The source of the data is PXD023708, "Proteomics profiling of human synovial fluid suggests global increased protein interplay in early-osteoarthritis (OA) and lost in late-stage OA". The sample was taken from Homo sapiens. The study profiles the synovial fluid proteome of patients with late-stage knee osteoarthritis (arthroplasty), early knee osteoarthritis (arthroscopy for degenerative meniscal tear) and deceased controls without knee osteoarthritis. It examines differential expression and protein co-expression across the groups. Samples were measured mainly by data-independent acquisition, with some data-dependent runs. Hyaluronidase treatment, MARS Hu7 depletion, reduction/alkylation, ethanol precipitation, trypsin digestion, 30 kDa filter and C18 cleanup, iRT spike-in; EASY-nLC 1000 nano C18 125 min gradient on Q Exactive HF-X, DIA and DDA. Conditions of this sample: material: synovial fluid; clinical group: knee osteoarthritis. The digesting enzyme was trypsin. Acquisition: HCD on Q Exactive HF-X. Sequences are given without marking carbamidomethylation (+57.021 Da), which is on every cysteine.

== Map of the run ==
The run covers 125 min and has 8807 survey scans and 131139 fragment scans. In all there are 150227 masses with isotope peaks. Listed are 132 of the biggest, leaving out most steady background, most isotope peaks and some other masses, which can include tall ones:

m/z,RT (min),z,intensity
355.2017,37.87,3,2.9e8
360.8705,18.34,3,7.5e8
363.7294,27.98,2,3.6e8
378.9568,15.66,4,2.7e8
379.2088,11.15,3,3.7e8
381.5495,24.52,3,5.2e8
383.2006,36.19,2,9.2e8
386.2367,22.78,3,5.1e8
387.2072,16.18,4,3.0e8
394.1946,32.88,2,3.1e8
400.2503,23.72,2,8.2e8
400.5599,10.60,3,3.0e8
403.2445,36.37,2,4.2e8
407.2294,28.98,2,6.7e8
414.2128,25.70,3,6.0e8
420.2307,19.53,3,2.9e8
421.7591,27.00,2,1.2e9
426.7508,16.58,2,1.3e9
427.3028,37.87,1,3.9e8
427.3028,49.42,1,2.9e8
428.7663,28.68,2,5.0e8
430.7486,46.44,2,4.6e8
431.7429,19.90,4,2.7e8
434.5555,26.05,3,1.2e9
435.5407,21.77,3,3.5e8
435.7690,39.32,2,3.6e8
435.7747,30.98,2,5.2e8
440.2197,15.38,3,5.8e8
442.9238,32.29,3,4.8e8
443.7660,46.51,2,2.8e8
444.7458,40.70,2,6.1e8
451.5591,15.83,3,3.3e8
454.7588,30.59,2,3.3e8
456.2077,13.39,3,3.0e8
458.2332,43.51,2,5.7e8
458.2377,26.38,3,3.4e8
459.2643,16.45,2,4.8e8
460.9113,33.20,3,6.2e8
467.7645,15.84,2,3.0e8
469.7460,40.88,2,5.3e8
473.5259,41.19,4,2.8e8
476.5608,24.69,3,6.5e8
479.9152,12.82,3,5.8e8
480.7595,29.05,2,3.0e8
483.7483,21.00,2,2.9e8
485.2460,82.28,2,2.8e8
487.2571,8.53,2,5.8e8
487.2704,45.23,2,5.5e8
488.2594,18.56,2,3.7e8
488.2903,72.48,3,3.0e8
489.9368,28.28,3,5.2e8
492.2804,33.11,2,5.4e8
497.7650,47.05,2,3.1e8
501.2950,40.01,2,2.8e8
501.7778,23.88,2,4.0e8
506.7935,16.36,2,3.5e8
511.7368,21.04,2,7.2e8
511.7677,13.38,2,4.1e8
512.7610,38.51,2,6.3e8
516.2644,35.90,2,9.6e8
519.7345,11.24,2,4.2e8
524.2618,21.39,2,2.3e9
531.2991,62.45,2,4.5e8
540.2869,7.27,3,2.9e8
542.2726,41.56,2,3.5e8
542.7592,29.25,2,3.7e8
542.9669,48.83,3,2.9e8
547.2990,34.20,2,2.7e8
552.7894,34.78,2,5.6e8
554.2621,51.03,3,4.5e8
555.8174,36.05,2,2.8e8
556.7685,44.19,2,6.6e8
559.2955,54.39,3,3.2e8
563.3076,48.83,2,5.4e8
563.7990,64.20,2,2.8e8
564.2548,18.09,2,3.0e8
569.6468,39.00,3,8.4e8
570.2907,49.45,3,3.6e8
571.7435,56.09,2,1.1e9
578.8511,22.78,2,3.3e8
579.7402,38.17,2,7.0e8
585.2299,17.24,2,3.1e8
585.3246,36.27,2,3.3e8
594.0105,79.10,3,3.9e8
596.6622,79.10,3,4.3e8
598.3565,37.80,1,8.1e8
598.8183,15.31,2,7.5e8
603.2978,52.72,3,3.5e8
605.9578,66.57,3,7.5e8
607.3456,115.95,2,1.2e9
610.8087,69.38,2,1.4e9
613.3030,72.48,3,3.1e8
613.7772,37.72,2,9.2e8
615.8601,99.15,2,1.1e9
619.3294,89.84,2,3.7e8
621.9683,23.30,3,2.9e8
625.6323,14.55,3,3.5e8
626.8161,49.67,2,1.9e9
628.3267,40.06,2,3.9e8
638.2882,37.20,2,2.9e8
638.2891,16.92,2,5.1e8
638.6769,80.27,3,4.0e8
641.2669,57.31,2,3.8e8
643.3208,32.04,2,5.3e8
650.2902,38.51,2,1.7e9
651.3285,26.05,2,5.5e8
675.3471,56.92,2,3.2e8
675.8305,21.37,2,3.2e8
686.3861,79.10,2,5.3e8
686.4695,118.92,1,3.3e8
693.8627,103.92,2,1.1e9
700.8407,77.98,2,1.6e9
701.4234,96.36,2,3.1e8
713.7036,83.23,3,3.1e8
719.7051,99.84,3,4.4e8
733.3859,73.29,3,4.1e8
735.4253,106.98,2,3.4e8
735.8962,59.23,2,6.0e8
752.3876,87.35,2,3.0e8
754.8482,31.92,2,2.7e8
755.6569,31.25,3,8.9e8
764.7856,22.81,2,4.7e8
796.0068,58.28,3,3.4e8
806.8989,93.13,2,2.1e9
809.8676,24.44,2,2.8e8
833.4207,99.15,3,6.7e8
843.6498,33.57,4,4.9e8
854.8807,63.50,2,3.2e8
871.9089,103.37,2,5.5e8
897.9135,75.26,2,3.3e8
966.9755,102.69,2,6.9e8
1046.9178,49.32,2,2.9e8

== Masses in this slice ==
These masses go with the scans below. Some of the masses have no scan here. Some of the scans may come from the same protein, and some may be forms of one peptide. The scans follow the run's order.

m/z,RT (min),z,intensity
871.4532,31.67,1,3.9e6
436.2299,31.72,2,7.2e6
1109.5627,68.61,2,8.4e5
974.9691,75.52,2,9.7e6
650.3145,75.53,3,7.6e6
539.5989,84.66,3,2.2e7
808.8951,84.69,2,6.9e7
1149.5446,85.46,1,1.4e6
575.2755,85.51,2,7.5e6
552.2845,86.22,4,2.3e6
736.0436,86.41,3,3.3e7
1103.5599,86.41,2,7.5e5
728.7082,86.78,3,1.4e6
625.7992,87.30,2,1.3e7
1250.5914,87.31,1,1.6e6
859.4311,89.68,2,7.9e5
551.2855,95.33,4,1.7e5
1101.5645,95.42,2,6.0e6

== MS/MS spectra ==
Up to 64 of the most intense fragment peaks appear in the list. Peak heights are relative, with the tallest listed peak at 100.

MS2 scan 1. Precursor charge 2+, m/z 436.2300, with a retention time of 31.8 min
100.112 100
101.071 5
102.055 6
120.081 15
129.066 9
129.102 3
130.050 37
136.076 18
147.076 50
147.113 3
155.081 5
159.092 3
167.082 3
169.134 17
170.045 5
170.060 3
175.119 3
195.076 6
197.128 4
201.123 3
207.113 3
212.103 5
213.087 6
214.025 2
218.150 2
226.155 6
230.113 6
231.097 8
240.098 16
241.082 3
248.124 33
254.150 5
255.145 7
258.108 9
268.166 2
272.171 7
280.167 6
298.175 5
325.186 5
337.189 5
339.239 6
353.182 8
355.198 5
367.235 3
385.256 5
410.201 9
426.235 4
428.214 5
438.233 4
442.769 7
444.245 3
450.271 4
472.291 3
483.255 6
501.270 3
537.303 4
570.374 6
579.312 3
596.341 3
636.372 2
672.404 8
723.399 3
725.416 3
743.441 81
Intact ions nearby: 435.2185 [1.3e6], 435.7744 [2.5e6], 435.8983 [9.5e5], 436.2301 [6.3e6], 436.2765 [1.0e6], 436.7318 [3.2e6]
Assigned peaks:
147.076 y(1) +Q
248.124 y(2) +T
444.245 y(4) +PV
501.270 y(5) +G
258.108 b(2) +EQ
428.214 b(4) +LG
129.066 y(1)-H2O
130.050 y(1)-NH3
231.097 y(2)-NH3
426.235 y(4)-H2O
483.255 y(5)-H2O
596.341 y(6)-H2O
240.098 b(2)-H2O
241.082 b(2)-NH3
353.182 b(3)-H2O
410.201 b(4)-H2O
102.055 a(1)
230.113 a(2)
254.150 internal GPV
268.166 internal LGP
280.167 internal PVT-H2O
298.175 internal PVT
355.198 internal GPVT
367.235 internal LGPV
101.071 imm(Q)
Putative peptide: EQLGPVTQ
Estimated confidence: very high, 99%
From: Apolipoprotein A-I (APOA1, P02647)

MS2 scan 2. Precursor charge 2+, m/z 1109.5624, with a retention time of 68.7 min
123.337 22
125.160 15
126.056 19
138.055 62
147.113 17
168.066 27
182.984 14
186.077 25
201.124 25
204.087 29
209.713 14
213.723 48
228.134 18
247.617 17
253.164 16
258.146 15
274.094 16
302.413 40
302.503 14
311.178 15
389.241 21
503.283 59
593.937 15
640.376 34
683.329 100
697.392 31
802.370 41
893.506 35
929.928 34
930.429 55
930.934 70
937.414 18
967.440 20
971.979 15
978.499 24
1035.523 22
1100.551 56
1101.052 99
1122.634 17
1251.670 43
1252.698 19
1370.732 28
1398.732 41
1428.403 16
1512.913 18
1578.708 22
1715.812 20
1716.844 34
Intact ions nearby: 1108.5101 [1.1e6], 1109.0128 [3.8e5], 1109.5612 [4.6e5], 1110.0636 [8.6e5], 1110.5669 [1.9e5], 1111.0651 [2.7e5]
Assigned peaks:
147.113 y(1) +K
389.241 y(3) +LE
503.283 y(4) +N
967.440 y(7) +FW[+15.9949]D
640.376 b(5)
697.392 b(6) +G
893.506 b(8) +PV
1122.634 b(10) +TQ
1251.670 b(11) +E
1398.732 b(12) +F
1715.812 b(14) +W[+15.9949]D
971.979 b(16)++ +NL
258.146 y(2)-H2O
802.370 y(6)-H2O
253.164 b(2)-NH3
1370.732 a(12)
1100.551 p-H2O++
1101.052 p-NH3++
Putative peptide: LREQLGPVTQEFW[+15.9949]DNLEK
Estimated confidence: moderate, 75%
From: Apolipoprotein A-I (APOA1, P02647), if the peptide is right

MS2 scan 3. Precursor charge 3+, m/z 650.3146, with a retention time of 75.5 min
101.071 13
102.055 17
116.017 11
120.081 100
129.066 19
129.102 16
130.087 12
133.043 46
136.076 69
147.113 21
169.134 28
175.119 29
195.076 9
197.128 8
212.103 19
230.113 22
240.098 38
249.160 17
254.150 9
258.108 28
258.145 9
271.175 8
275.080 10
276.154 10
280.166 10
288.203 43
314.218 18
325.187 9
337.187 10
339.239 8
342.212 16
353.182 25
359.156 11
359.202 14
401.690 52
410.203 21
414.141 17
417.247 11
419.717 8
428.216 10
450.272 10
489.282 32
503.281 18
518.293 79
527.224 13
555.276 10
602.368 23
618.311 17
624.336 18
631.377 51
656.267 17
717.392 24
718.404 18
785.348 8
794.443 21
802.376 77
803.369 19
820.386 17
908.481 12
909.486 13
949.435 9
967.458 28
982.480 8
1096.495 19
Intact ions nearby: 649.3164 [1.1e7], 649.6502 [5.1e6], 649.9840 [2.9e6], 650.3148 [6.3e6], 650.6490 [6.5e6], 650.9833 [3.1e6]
Assigned peaks:
147.113 y(1) +K
276.154 y(2) +E
503.281 y(4) +NL
618.311 y(5) +D
820.386 y(6) +W[+15.9949]
967.458 y(7) +F
1096.495 y(8) +E
258.108 b(2) +EQ
428.216 b(4) +LG
624.336 b(6) +PV
982.480 b(9) +TQE
129.102 y(1)-H2O
130.087 y(1)-NH3
258.145 y(2)-H2O
802.376 y(6)-H2O
803.369 y(6)-NH3
401.690 y(6)-H2O++
949.435 y(7)-H2O
240.098 b(2)-H2O
353.182 b(3)-H2O
410.203 b(4)-H2O
102.055 a(1)
230.113 a(2)
169.134 internal PV-CO
197.128 internal PV
254.150 internal GPV
359.156 internal TQE
555.276 internal PVTQE
101.071 imm(Q)
120.081 imm(F)
Putative peptide: EQLGPVTQEFW[+15.9949]DNLEK
Estimated confidence: high, 90%
From: Apolipoprotein A-I (APOA1, P02647)

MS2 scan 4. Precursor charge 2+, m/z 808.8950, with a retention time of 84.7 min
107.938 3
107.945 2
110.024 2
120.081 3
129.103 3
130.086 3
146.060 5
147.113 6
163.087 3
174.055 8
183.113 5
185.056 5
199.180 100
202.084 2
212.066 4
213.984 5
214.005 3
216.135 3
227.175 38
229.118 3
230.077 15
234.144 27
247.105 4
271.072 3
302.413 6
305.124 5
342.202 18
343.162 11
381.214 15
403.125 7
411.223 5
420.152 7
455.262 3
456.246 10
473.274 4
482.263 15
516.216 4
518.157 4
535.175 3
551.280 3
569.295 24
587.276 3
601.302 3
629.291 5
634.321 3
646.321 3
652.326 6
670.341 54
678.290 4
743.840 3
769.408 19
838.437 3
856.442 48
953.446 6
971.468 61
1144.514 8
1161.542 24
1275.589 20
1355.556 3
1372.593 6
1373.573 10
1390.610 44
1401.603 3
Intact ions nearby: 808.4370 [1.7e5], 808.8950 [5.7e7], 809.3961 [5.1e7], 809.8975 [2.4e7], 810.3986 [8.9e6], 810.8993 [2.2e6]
Assigned peaks:
147.113 y(1) +K
234.144 y(2) +S
381.214 y(3) +F
482.263 y(4) +T
569.295 y(5) +S
670.341 y(6) +T
769.408 y(7) +V
856.442 y(8) +S
971.468 y(9) +D
1161.542 y(10) +W[+3.9949]
1275.589 y(11) +N
1390.610 y(12) +D
227.175 b(2) +LL
342.202 b(3) +D
456.246 b(4) +N
646.321 b(5) +W[+3.9949]
129.103 y(1)-H2O
130.086 y(1)-NH3
216.135 y(2)-H2O
551.280 y(5)-H2O
652.326 y(6)-H2O
838.437 y(8)-H2O
1144.514 y(10)-NH3
1372.593 y(12)-H2O
1373.573 y(12)-NH3
743.840 y(13)-NH3++
629.291 b(5)-NH3
199.180 a(2)
202.084 internal DN-CO
229.118 internal LD
230.077 internal DN
305.124 internal NW[+3.9949]
343.162 internal LDN
420.152 internal DNW[+3.9949]
535.175 internal DNW[+3.9949]D
120.081 imm(F)
Putative peptide: LLDNW[+3.9949]DSVTSTFSK
Estimated confidence: high, 90%
From: Apolipoprotein A-I (APOA1, P02647)

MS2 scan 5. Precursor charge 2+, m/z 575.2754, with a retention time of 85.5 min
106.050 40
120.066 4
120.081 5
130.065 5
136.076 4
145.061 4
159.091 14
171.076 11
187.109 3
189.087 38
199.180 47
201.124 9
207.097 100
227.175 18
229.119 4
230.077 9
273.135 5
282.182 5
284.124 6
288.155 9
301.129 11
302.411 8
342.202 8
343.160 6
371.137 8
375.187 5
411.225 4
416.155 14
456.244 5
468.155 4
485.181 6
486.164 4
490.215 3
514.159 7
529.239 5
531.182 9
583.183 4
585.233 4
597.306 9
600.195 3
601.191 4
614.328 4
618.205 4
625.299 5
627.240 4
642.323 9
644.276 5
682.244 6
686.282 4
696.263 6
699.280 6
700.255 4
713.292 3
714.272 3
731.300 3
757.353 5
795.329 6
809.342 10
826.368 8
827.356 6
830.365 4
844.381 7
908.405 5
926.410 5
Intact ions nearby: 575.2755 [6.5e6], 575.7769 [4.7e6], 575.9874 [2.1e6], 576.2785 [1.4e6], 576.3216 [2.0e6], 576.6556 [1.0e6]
Against scan 4, this peptide measures about 467.24 Da lighter. Shared peaks include that scan's b(2), b(3) and b(4).
Assigned peaks:
106.050 y(1) +S
207.097 y(2) +T
227.175 b(2) +LL
342.202 b(3) +D
456.244 b(4) +N
642.323 b(5) +W
757.353 b(6) +D
844.381 b(7) +S
189.087 y(2)-H2O
288.155 y(3)-H2O
375.187 y(4)-H2O
490.215 y(5)-H2O
625.299 b(5)-NH3
826.368 b(7)-H2O
827.356 b(7)-NH3
199.180 a(2)
614.328 a(5)
187.109 internal SV
201.124 internal VT
229.119 internal LD
230.077 internal DN
273.135 internal NW-CO
301.129 internal NW
343.160 internal LDN
416.155 internal DNW
529.239 internal LDNW
531.182 internal DNWD
159.091 imm(W)
Putative peptide: LLDNWDSVTS
Estimated confidence: very high, 99%
From: Apolipoprotein A-I (APOA1, P02647)

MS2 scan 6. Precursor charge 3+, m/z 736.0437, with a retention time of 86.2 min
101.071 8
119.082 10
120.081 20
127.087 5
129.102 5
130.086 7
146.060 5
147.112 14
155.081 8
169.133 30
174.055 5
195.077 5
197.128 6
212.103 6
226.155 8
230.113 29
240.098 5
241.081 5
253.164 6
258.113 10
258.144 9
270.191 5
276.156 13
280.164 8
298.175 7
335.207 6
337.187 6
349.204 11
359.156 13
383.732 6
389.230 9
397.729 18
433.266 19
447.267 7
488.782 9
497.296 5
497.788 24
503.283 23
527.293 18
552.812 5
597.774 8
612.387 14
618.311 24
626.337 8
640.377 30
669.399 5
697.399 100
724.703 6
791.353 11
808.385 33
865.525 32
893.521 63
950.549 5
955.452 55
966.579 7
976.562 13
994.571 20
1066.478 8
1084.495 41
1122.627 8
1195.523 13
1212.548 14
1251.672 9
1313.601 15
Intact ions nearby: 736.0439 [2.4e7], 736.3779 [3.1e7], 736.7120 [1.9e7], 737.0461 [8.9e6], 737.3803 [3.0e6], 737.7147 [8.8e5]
Relative to scan 3, the neutral mass is about 257.19 Da heavier. Shared peaks include scan 3's y(1), y(2), y(4) and y(5).
Assigned peaks:
147.112 y(1) +K
276.156 y(2) +E
503.283 y(4) +NL
618.311 y(5) +D
808.385 y(6) +W[+3.9949]
955.452 y(7) +F
1084.495 y(8) +E
1212.548 y(9) +Q
1313.601 y(10) +T
270.191 b(2) +LR
527.293 b(4) +EQ
640.377 b(5) +L
697.399 b(6) +G
349.204 b(6)++
397.729 b(7)++ +P
893.521 b(8) +V
447.267 b(8)++
994.571 b(9) +T
497.788 b(9)++
1122.627 b(10) +Q
1251.672 b(11) +E
626.337 b(11)++
129.102 y(1)-H2O
130.086 y(1)-NH3
258.144 y(2)-H2O
791.353 y(6)-NH3
1066.478 y(8)-H2O
1195.523 y(9)-NH3
597.774 y(9)-H2O++
253.164 b(2)-NH3
127.087 b(2)-NH3++
976.562 b(9)-H2O
488.782 b(9)-H2O++
552.812 b(10)-H2O++
612.387 a(5)
865.525 a(8)
966.579 a(9)
155.081 internal GP
169.133 internal PV-CO
197.128 internal PV
212.103 internal TQ-H2O
230.113 internal TQ
280.164 internal PVT-H2O
298.175 internal PVT
359.156 internal TQE
101.071 imm(Q)
120.081 imm(F)
Putative peptide: LREQLGPVTQEFW[+3.9949]DNLEK
Estimated confidence: high, 90%
From: Apolipoprotein A-I (APOA1, P02647)

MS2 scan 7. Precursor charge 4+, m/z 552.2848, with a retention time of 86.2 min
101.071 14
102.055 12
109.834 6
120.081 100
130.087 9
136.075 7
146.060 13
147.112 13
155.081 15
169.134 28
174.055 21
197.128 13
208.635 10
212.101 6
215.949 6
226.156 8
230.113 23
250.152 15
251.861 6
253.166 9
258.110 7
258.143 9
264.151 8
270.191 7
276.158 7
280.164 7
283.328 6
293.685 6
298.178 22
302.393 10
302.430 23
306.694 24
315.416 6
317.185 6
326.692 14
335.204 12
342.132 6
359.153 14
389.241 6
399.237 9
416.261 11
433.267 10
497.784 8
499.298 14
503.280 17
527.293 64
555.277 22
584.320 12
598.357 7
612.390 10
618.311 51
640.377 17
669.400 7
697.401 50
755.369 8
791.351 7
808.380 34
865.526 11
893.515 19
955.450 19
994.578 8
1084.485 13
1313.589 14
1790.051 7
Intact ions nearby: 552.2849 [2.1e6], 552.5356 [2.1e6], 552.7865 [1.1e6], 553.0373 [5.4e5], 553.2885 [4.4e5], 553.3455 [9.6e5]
The same neutral mass as scan 6, in a different charge state and at about the same time. Shared peaks include scan 6's y(1), y(2), y(4), y(5), y(6), y(7), y(8) and y(10).
Assigned peaks:
147.112 y(1) +K
276.158 y(2) +E
389.241 y(3) +L
503.280 y(4) +N
618.311 y(5) +D
808.380 y(6) +W[+3.9949]
955.450 y(7) +F
1084.485 y(8) +E
1313.589 y(10) +TQ
755.369 y(12)++ +PV
270.191 b(2) +LR
399.237 b(3) +E
527.293 b(4) +Q
264.151 b(4)++
640.377 b(5) +L
697.401 b(6) +G
893.515 b(8) +PV
994.578 b(9) +T
497.784 b(9)++
130.087 y(1)-NH3
258.143 y(2)-H2O
791.351 y(6)-NH3
253.166 b(2)-NH3
499.298 a(4)
669.400 a(6)
865.526 a(8)
155.081 internal GP
169.134 internal PV-CO
197.128 internal PV
212.101 internal TQ-H2O
230.113 internal TQ
258.110 internal EQ
280.164 internal PVT-H2O
298.178 internal PVT
359.153 internal TQE
555.277 internal PVTQE
101.071 imm(Q)
102.055 imm(E)
120.081 imm(F)
Putative peptide: LREQLGPVTQEFW[+3.9949]DNLEK
Estimated confidence: high, 90%
From: Apolipoprotein A-I (APOA1, P02647)

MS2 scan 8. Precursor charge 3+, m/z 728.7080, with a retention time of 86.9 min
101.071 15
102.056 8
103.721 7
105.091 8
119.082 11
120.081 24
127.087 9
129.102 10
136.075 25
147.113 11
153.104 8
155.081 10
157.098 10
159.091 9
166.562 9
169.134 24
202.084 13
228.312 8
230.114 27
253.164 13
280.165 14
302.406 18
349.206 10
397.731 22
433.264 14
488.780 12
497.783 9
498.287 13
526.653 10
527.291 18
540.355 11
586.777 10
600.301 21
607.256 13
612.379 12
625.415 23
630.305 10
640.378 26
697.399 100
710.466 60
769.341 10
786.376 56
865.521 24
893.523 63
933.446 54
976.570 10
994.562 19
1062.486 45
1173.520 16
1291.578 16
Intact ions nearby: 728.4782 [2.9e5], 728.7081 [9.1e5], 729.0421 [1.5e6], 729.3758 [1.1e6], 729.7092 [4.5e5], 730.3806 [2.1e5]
Relative to scan 6, the neutral mass is about 22.01 Da lighter. Recurring here: that scan's b(5), b(6), b(6)++, b(7)++, b(8), b(9), b(9)++ and y(1). Shifted by that mass: scan 6's y(6) to 786.376, y(7) to 933.446, y(8) to 1062.486, y(10) to 1291.578.
Assigned peaks:
147.113 y(1) +K
600.301 y(5)
786.376 y(6) +W
933.446 y(7) +F
1062.486 y(8) +E
1291.578 y(10) +TQ
527.291 b(4)
640.378 b(5) +L
697.399 b(6) +G
349.206 b(6)++
397.731 b(7)++ +P
893.523 b(8) +V
994.562 b(9) +T
497.783 b(9)++
129.102 y(1)-H2O
769.341 y(6)-NH3
1173.520 y(9)-NH3
586.777 y(9)-H2O++
253.164 b(2)-NH3
127.087 b(2)-NH3++
976.570 b(9)-H2O
488.780 b(9)-H2O++
612.379 a(5)
865.521 a(8)
155.081 internal GP
230.114 internal TQ
101.071 imm(Q)
102.056 imm(E)
120.081 imm(F)
159.091 imm(W)
Putative peptide: LREQLGPVTQEFWD[-18.0106]NLEK
Estimated confidence: low, 60%
Runners-up: LREQLGPVTQEFWDNLE[-18.0106]K - very low, 25%
Positional isomers that this scan does not fully resolve.
From: Apolipoprotein A-I (APOA1, P02647)

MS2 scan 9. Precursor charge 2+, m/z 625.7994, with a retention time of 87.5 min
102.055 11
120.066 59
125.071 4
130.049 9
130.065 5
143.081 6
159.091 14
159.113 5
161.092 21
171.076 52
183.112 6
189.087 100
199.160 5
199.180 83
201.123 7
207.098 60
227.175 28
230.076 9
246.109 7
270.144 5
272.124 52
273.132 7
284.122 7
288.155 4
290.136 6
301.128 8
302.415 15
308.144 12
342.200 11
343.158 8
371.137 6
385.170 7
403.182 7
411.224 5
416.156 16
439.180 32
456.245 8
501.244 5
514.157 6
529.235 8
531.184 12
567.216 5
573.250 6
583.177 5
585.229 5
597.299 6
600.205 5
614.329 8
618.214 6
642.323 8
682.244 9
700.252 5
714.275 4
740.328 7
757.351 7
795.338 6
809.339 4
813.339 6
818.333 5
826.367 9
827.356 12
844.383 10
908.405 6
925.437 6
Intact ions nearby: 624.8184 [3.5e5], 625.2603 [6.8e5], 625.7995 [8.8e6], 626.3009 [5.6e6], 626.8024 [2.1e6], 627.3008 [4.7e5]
Relative to scan 5, the neutral mass is about 101.05 Da heavier. Shared peaks include scan 5's b(2), b(3), b(4), b(5), b(6) and b(7). Shifted by that mass: that scan's y(1) to 207.098 (y(2) here), y(2) to 308.144 (y(3) here).
Assigned peaks:
120.066 y(1) +T
207.098 y(2) +S
308.144 y(3) +T
227.175 b(2) +LL
342.200 b(3) +D
456.245 b(4) +N
642.323 b(5) +W
757.351 b(6) +D
844.383 b(7) +S
102.055 y(1)-H2O
189.087 y(2)-H2O
290.136 y(3)-H2O
740.328 b(6)-NH3
826.367 b(7)-H2O
827.356 b(7)-NH3
925.437 b(8)-H2O
199.180 a(2)
614.329 a(5)
183.112 internal VT-H2O
201.123 internal VT
230.076 internal DN
270.144 internal SVT-H2O
273.132 internal NW-CO
288.155 internal SVT
301.128 internal NW
343.158 internal LDN
403.182 internal DSVT
416.156 internal DNW
531.184 internal DNWD
159.091 imm(W)
Putative peptide: LLDNWDSVTST
Estimated confidence: very high, 99%
From: Apolipoprotein A-I (APOA1, P02647)

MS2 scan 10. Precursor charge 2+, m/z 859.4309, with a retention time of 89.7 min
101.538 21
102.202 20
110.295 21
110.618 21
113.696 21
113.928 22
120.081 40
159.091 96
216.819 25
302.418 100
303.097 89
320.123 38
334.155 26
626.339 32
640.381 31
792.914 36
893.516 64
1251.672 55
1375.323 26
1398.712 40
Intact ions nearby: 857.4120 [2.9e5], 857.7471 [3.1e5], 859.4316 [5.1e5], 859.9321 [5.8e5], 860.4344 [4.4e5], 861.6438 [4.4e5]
Relative to scan 6, the neutral mass is about 488.26 Da lighter. Shared peaks include that scan's b(5), b(8), b(11) and b(11)++. Shifted by that mass: scan 6's y(6) to 320.123 (y(2) here).
Assigned peaks:
320.123 y(2) +WD
640.381 b(5)
893.516 b(8) +GPV
1251.672 b(11) +TQE
626.339 b(11)++
1398.712 b(12) +F
792.914 b(13)++ +W
334.155 internal FW
120.081 imm(F)
159.091 imm(W)
Putative peptide: LREQLGPVTQEFWD
Estimated confidence: high, 90%
From: Apolipoprotein A-I (APOA1, P02647)

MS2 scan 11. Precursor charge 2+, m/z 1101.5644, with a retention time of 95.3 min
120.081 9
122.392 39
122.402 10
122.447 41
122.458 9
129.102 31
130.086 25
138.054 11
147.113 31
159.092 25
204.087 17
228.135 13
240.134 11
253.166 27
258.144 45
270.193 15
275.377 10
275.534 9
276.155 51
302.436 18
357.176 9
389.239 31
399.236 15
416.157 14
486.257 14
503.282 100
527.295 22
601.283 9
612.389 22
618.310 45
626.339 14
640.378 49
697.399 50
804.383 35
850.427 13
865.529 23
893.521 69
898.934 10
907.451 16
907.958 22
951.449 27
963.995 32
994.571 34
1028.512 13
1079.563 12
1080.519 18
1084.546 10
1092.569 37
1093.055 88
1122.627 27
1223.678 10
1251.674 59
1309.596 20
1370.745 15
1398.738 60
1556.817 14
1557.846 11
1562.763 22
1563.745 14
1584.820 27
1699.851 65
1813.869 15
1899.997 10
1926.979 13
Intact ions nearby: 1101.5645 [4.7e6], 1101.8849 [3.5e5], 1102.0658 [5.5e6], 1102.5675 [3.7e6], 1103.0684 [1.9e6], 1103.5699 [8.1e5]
Against scan 6, the neutral mass is about 4.00 Da lighter. Recurring here: scan 6's b(9), b(10), b(11), b(11)++, y(1), y(2), y(4) and y(5). Shifted by that mass: that scan's y(6) to 804.383, y(7) to 951.449, y(10) to 1309.596.
Assigned peaks:
147.113 y(1) +K
276.155 y(2) +E
389.239 y(3) +L
503.282 y(4) +N
618.310 y(5) +D
804.383 y(6) +W
951.449 y(7) +F
1309.596 y(10) +TQE
1562.763 y(13) +GPV
270.193 b(2) +LR
399.236 b(3) +E
527.295 b(4) +Q
640.378 b(5) +L
697.399 b(6) +G
893.521 b(8) +PV
994.571 b(9) +T
1122.627 b(10) +Q
1251.674 b(11) +E
626.339 b(11)++
1398.738 b(12) +F
1584.820 b(13) +W
1699.851 b(14) +D
850.427 b(14)++
1813.869 b(15) +N
907.451 b(15)++
1926.979 b(16) +L
963.995 b(16)++
1028.512 b(17)++ +E
129.102 y(1)-H2O
130.086 y(1)-NH3
258.144 y(2)-H2O
486.257 y(4)-NH3
601.283 y(5)-NH3
253.166 b(2)-NH3
898.934 b(15)-NH3++
865.529 a(8)
1223.678 a(11)
1370.745 a(12)
1556.817 a(13)
1092.569 p-H2O++
1093.055 p-NH3++
228.135 internal NL
357.176 internal NLE
416.157 internal WDN
120.081 imm(F)
159.092 imm(W)
907.958 b(15)++ iso1
Putative peptide: LREQLGPVTQEFWDNLEK
Estimated confidence: very high, 99%
From: Apolipoprotein A-I (APOA1, P02647)

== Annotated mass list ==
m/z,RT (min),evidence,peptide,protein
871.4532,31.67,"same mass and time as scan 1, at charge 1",EQLGPVTQ,APOA1
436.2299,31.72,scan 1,EQLGPVTQ,APOA1
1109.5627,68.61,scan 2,LREQLGPVTQEFW[+15.9949]DNLEK (uncertain),"APOA1, if the peptide is right"
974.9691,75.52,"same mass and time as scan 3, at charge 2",EQLGPVTQEFW[+15.9949]DNLEK,APOA1
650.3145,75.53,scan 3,EQLGPVTQEFW[+15.9949]DNLEK,APOA1
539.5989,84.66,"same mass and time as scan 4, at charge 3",LLDNW[+3.9949]DSVTSTFSK,APOA1
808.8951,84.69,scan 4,LLDNW[+3.9949]DSVTSTFSK,APOA1
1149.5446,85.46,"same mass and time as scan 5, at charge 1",LLDNWDSVTS,APOA1
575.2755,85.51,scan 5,LLDNWDSVTS,APOA1
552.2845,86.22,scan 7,LREQLGPVTQEFW[+3.9949]DNLEK,APOA1
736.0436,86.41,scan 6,LREQLGPVTQEFW[+3.9949]DNLEK,APOA1
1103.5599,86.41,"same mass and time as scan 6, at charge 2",LREQLGPVTQEFW[+3.9949]DNLEK,APOA1
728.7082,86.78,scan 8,LREQLGPVTQEFWD[-18.0106]NLEK (site uncertain),APOA1
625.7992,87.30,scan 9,LLDNWDSVTST,APOA1
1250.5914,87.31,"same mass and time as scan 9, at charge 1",LLDNWDSVTST,APOA1
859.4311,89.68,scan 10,LREQLGPVTQEFWD,APOA1
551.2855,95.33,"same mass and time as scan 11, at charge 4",LREQLGPVTQEFWDNLEK,APOA1
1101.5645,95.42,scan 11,LREQLGPVTQEFWDNLEK,APOA1

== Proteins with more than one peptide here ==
- Scans 1, 3, 4, 5, 6, 7, 8, 9, 10 and 11: 7 peptides of Apolipoprotein A-I (APOA1, P02647). These scans cover residues 70-101 of its 267 residues. Scan 2 may belong here too.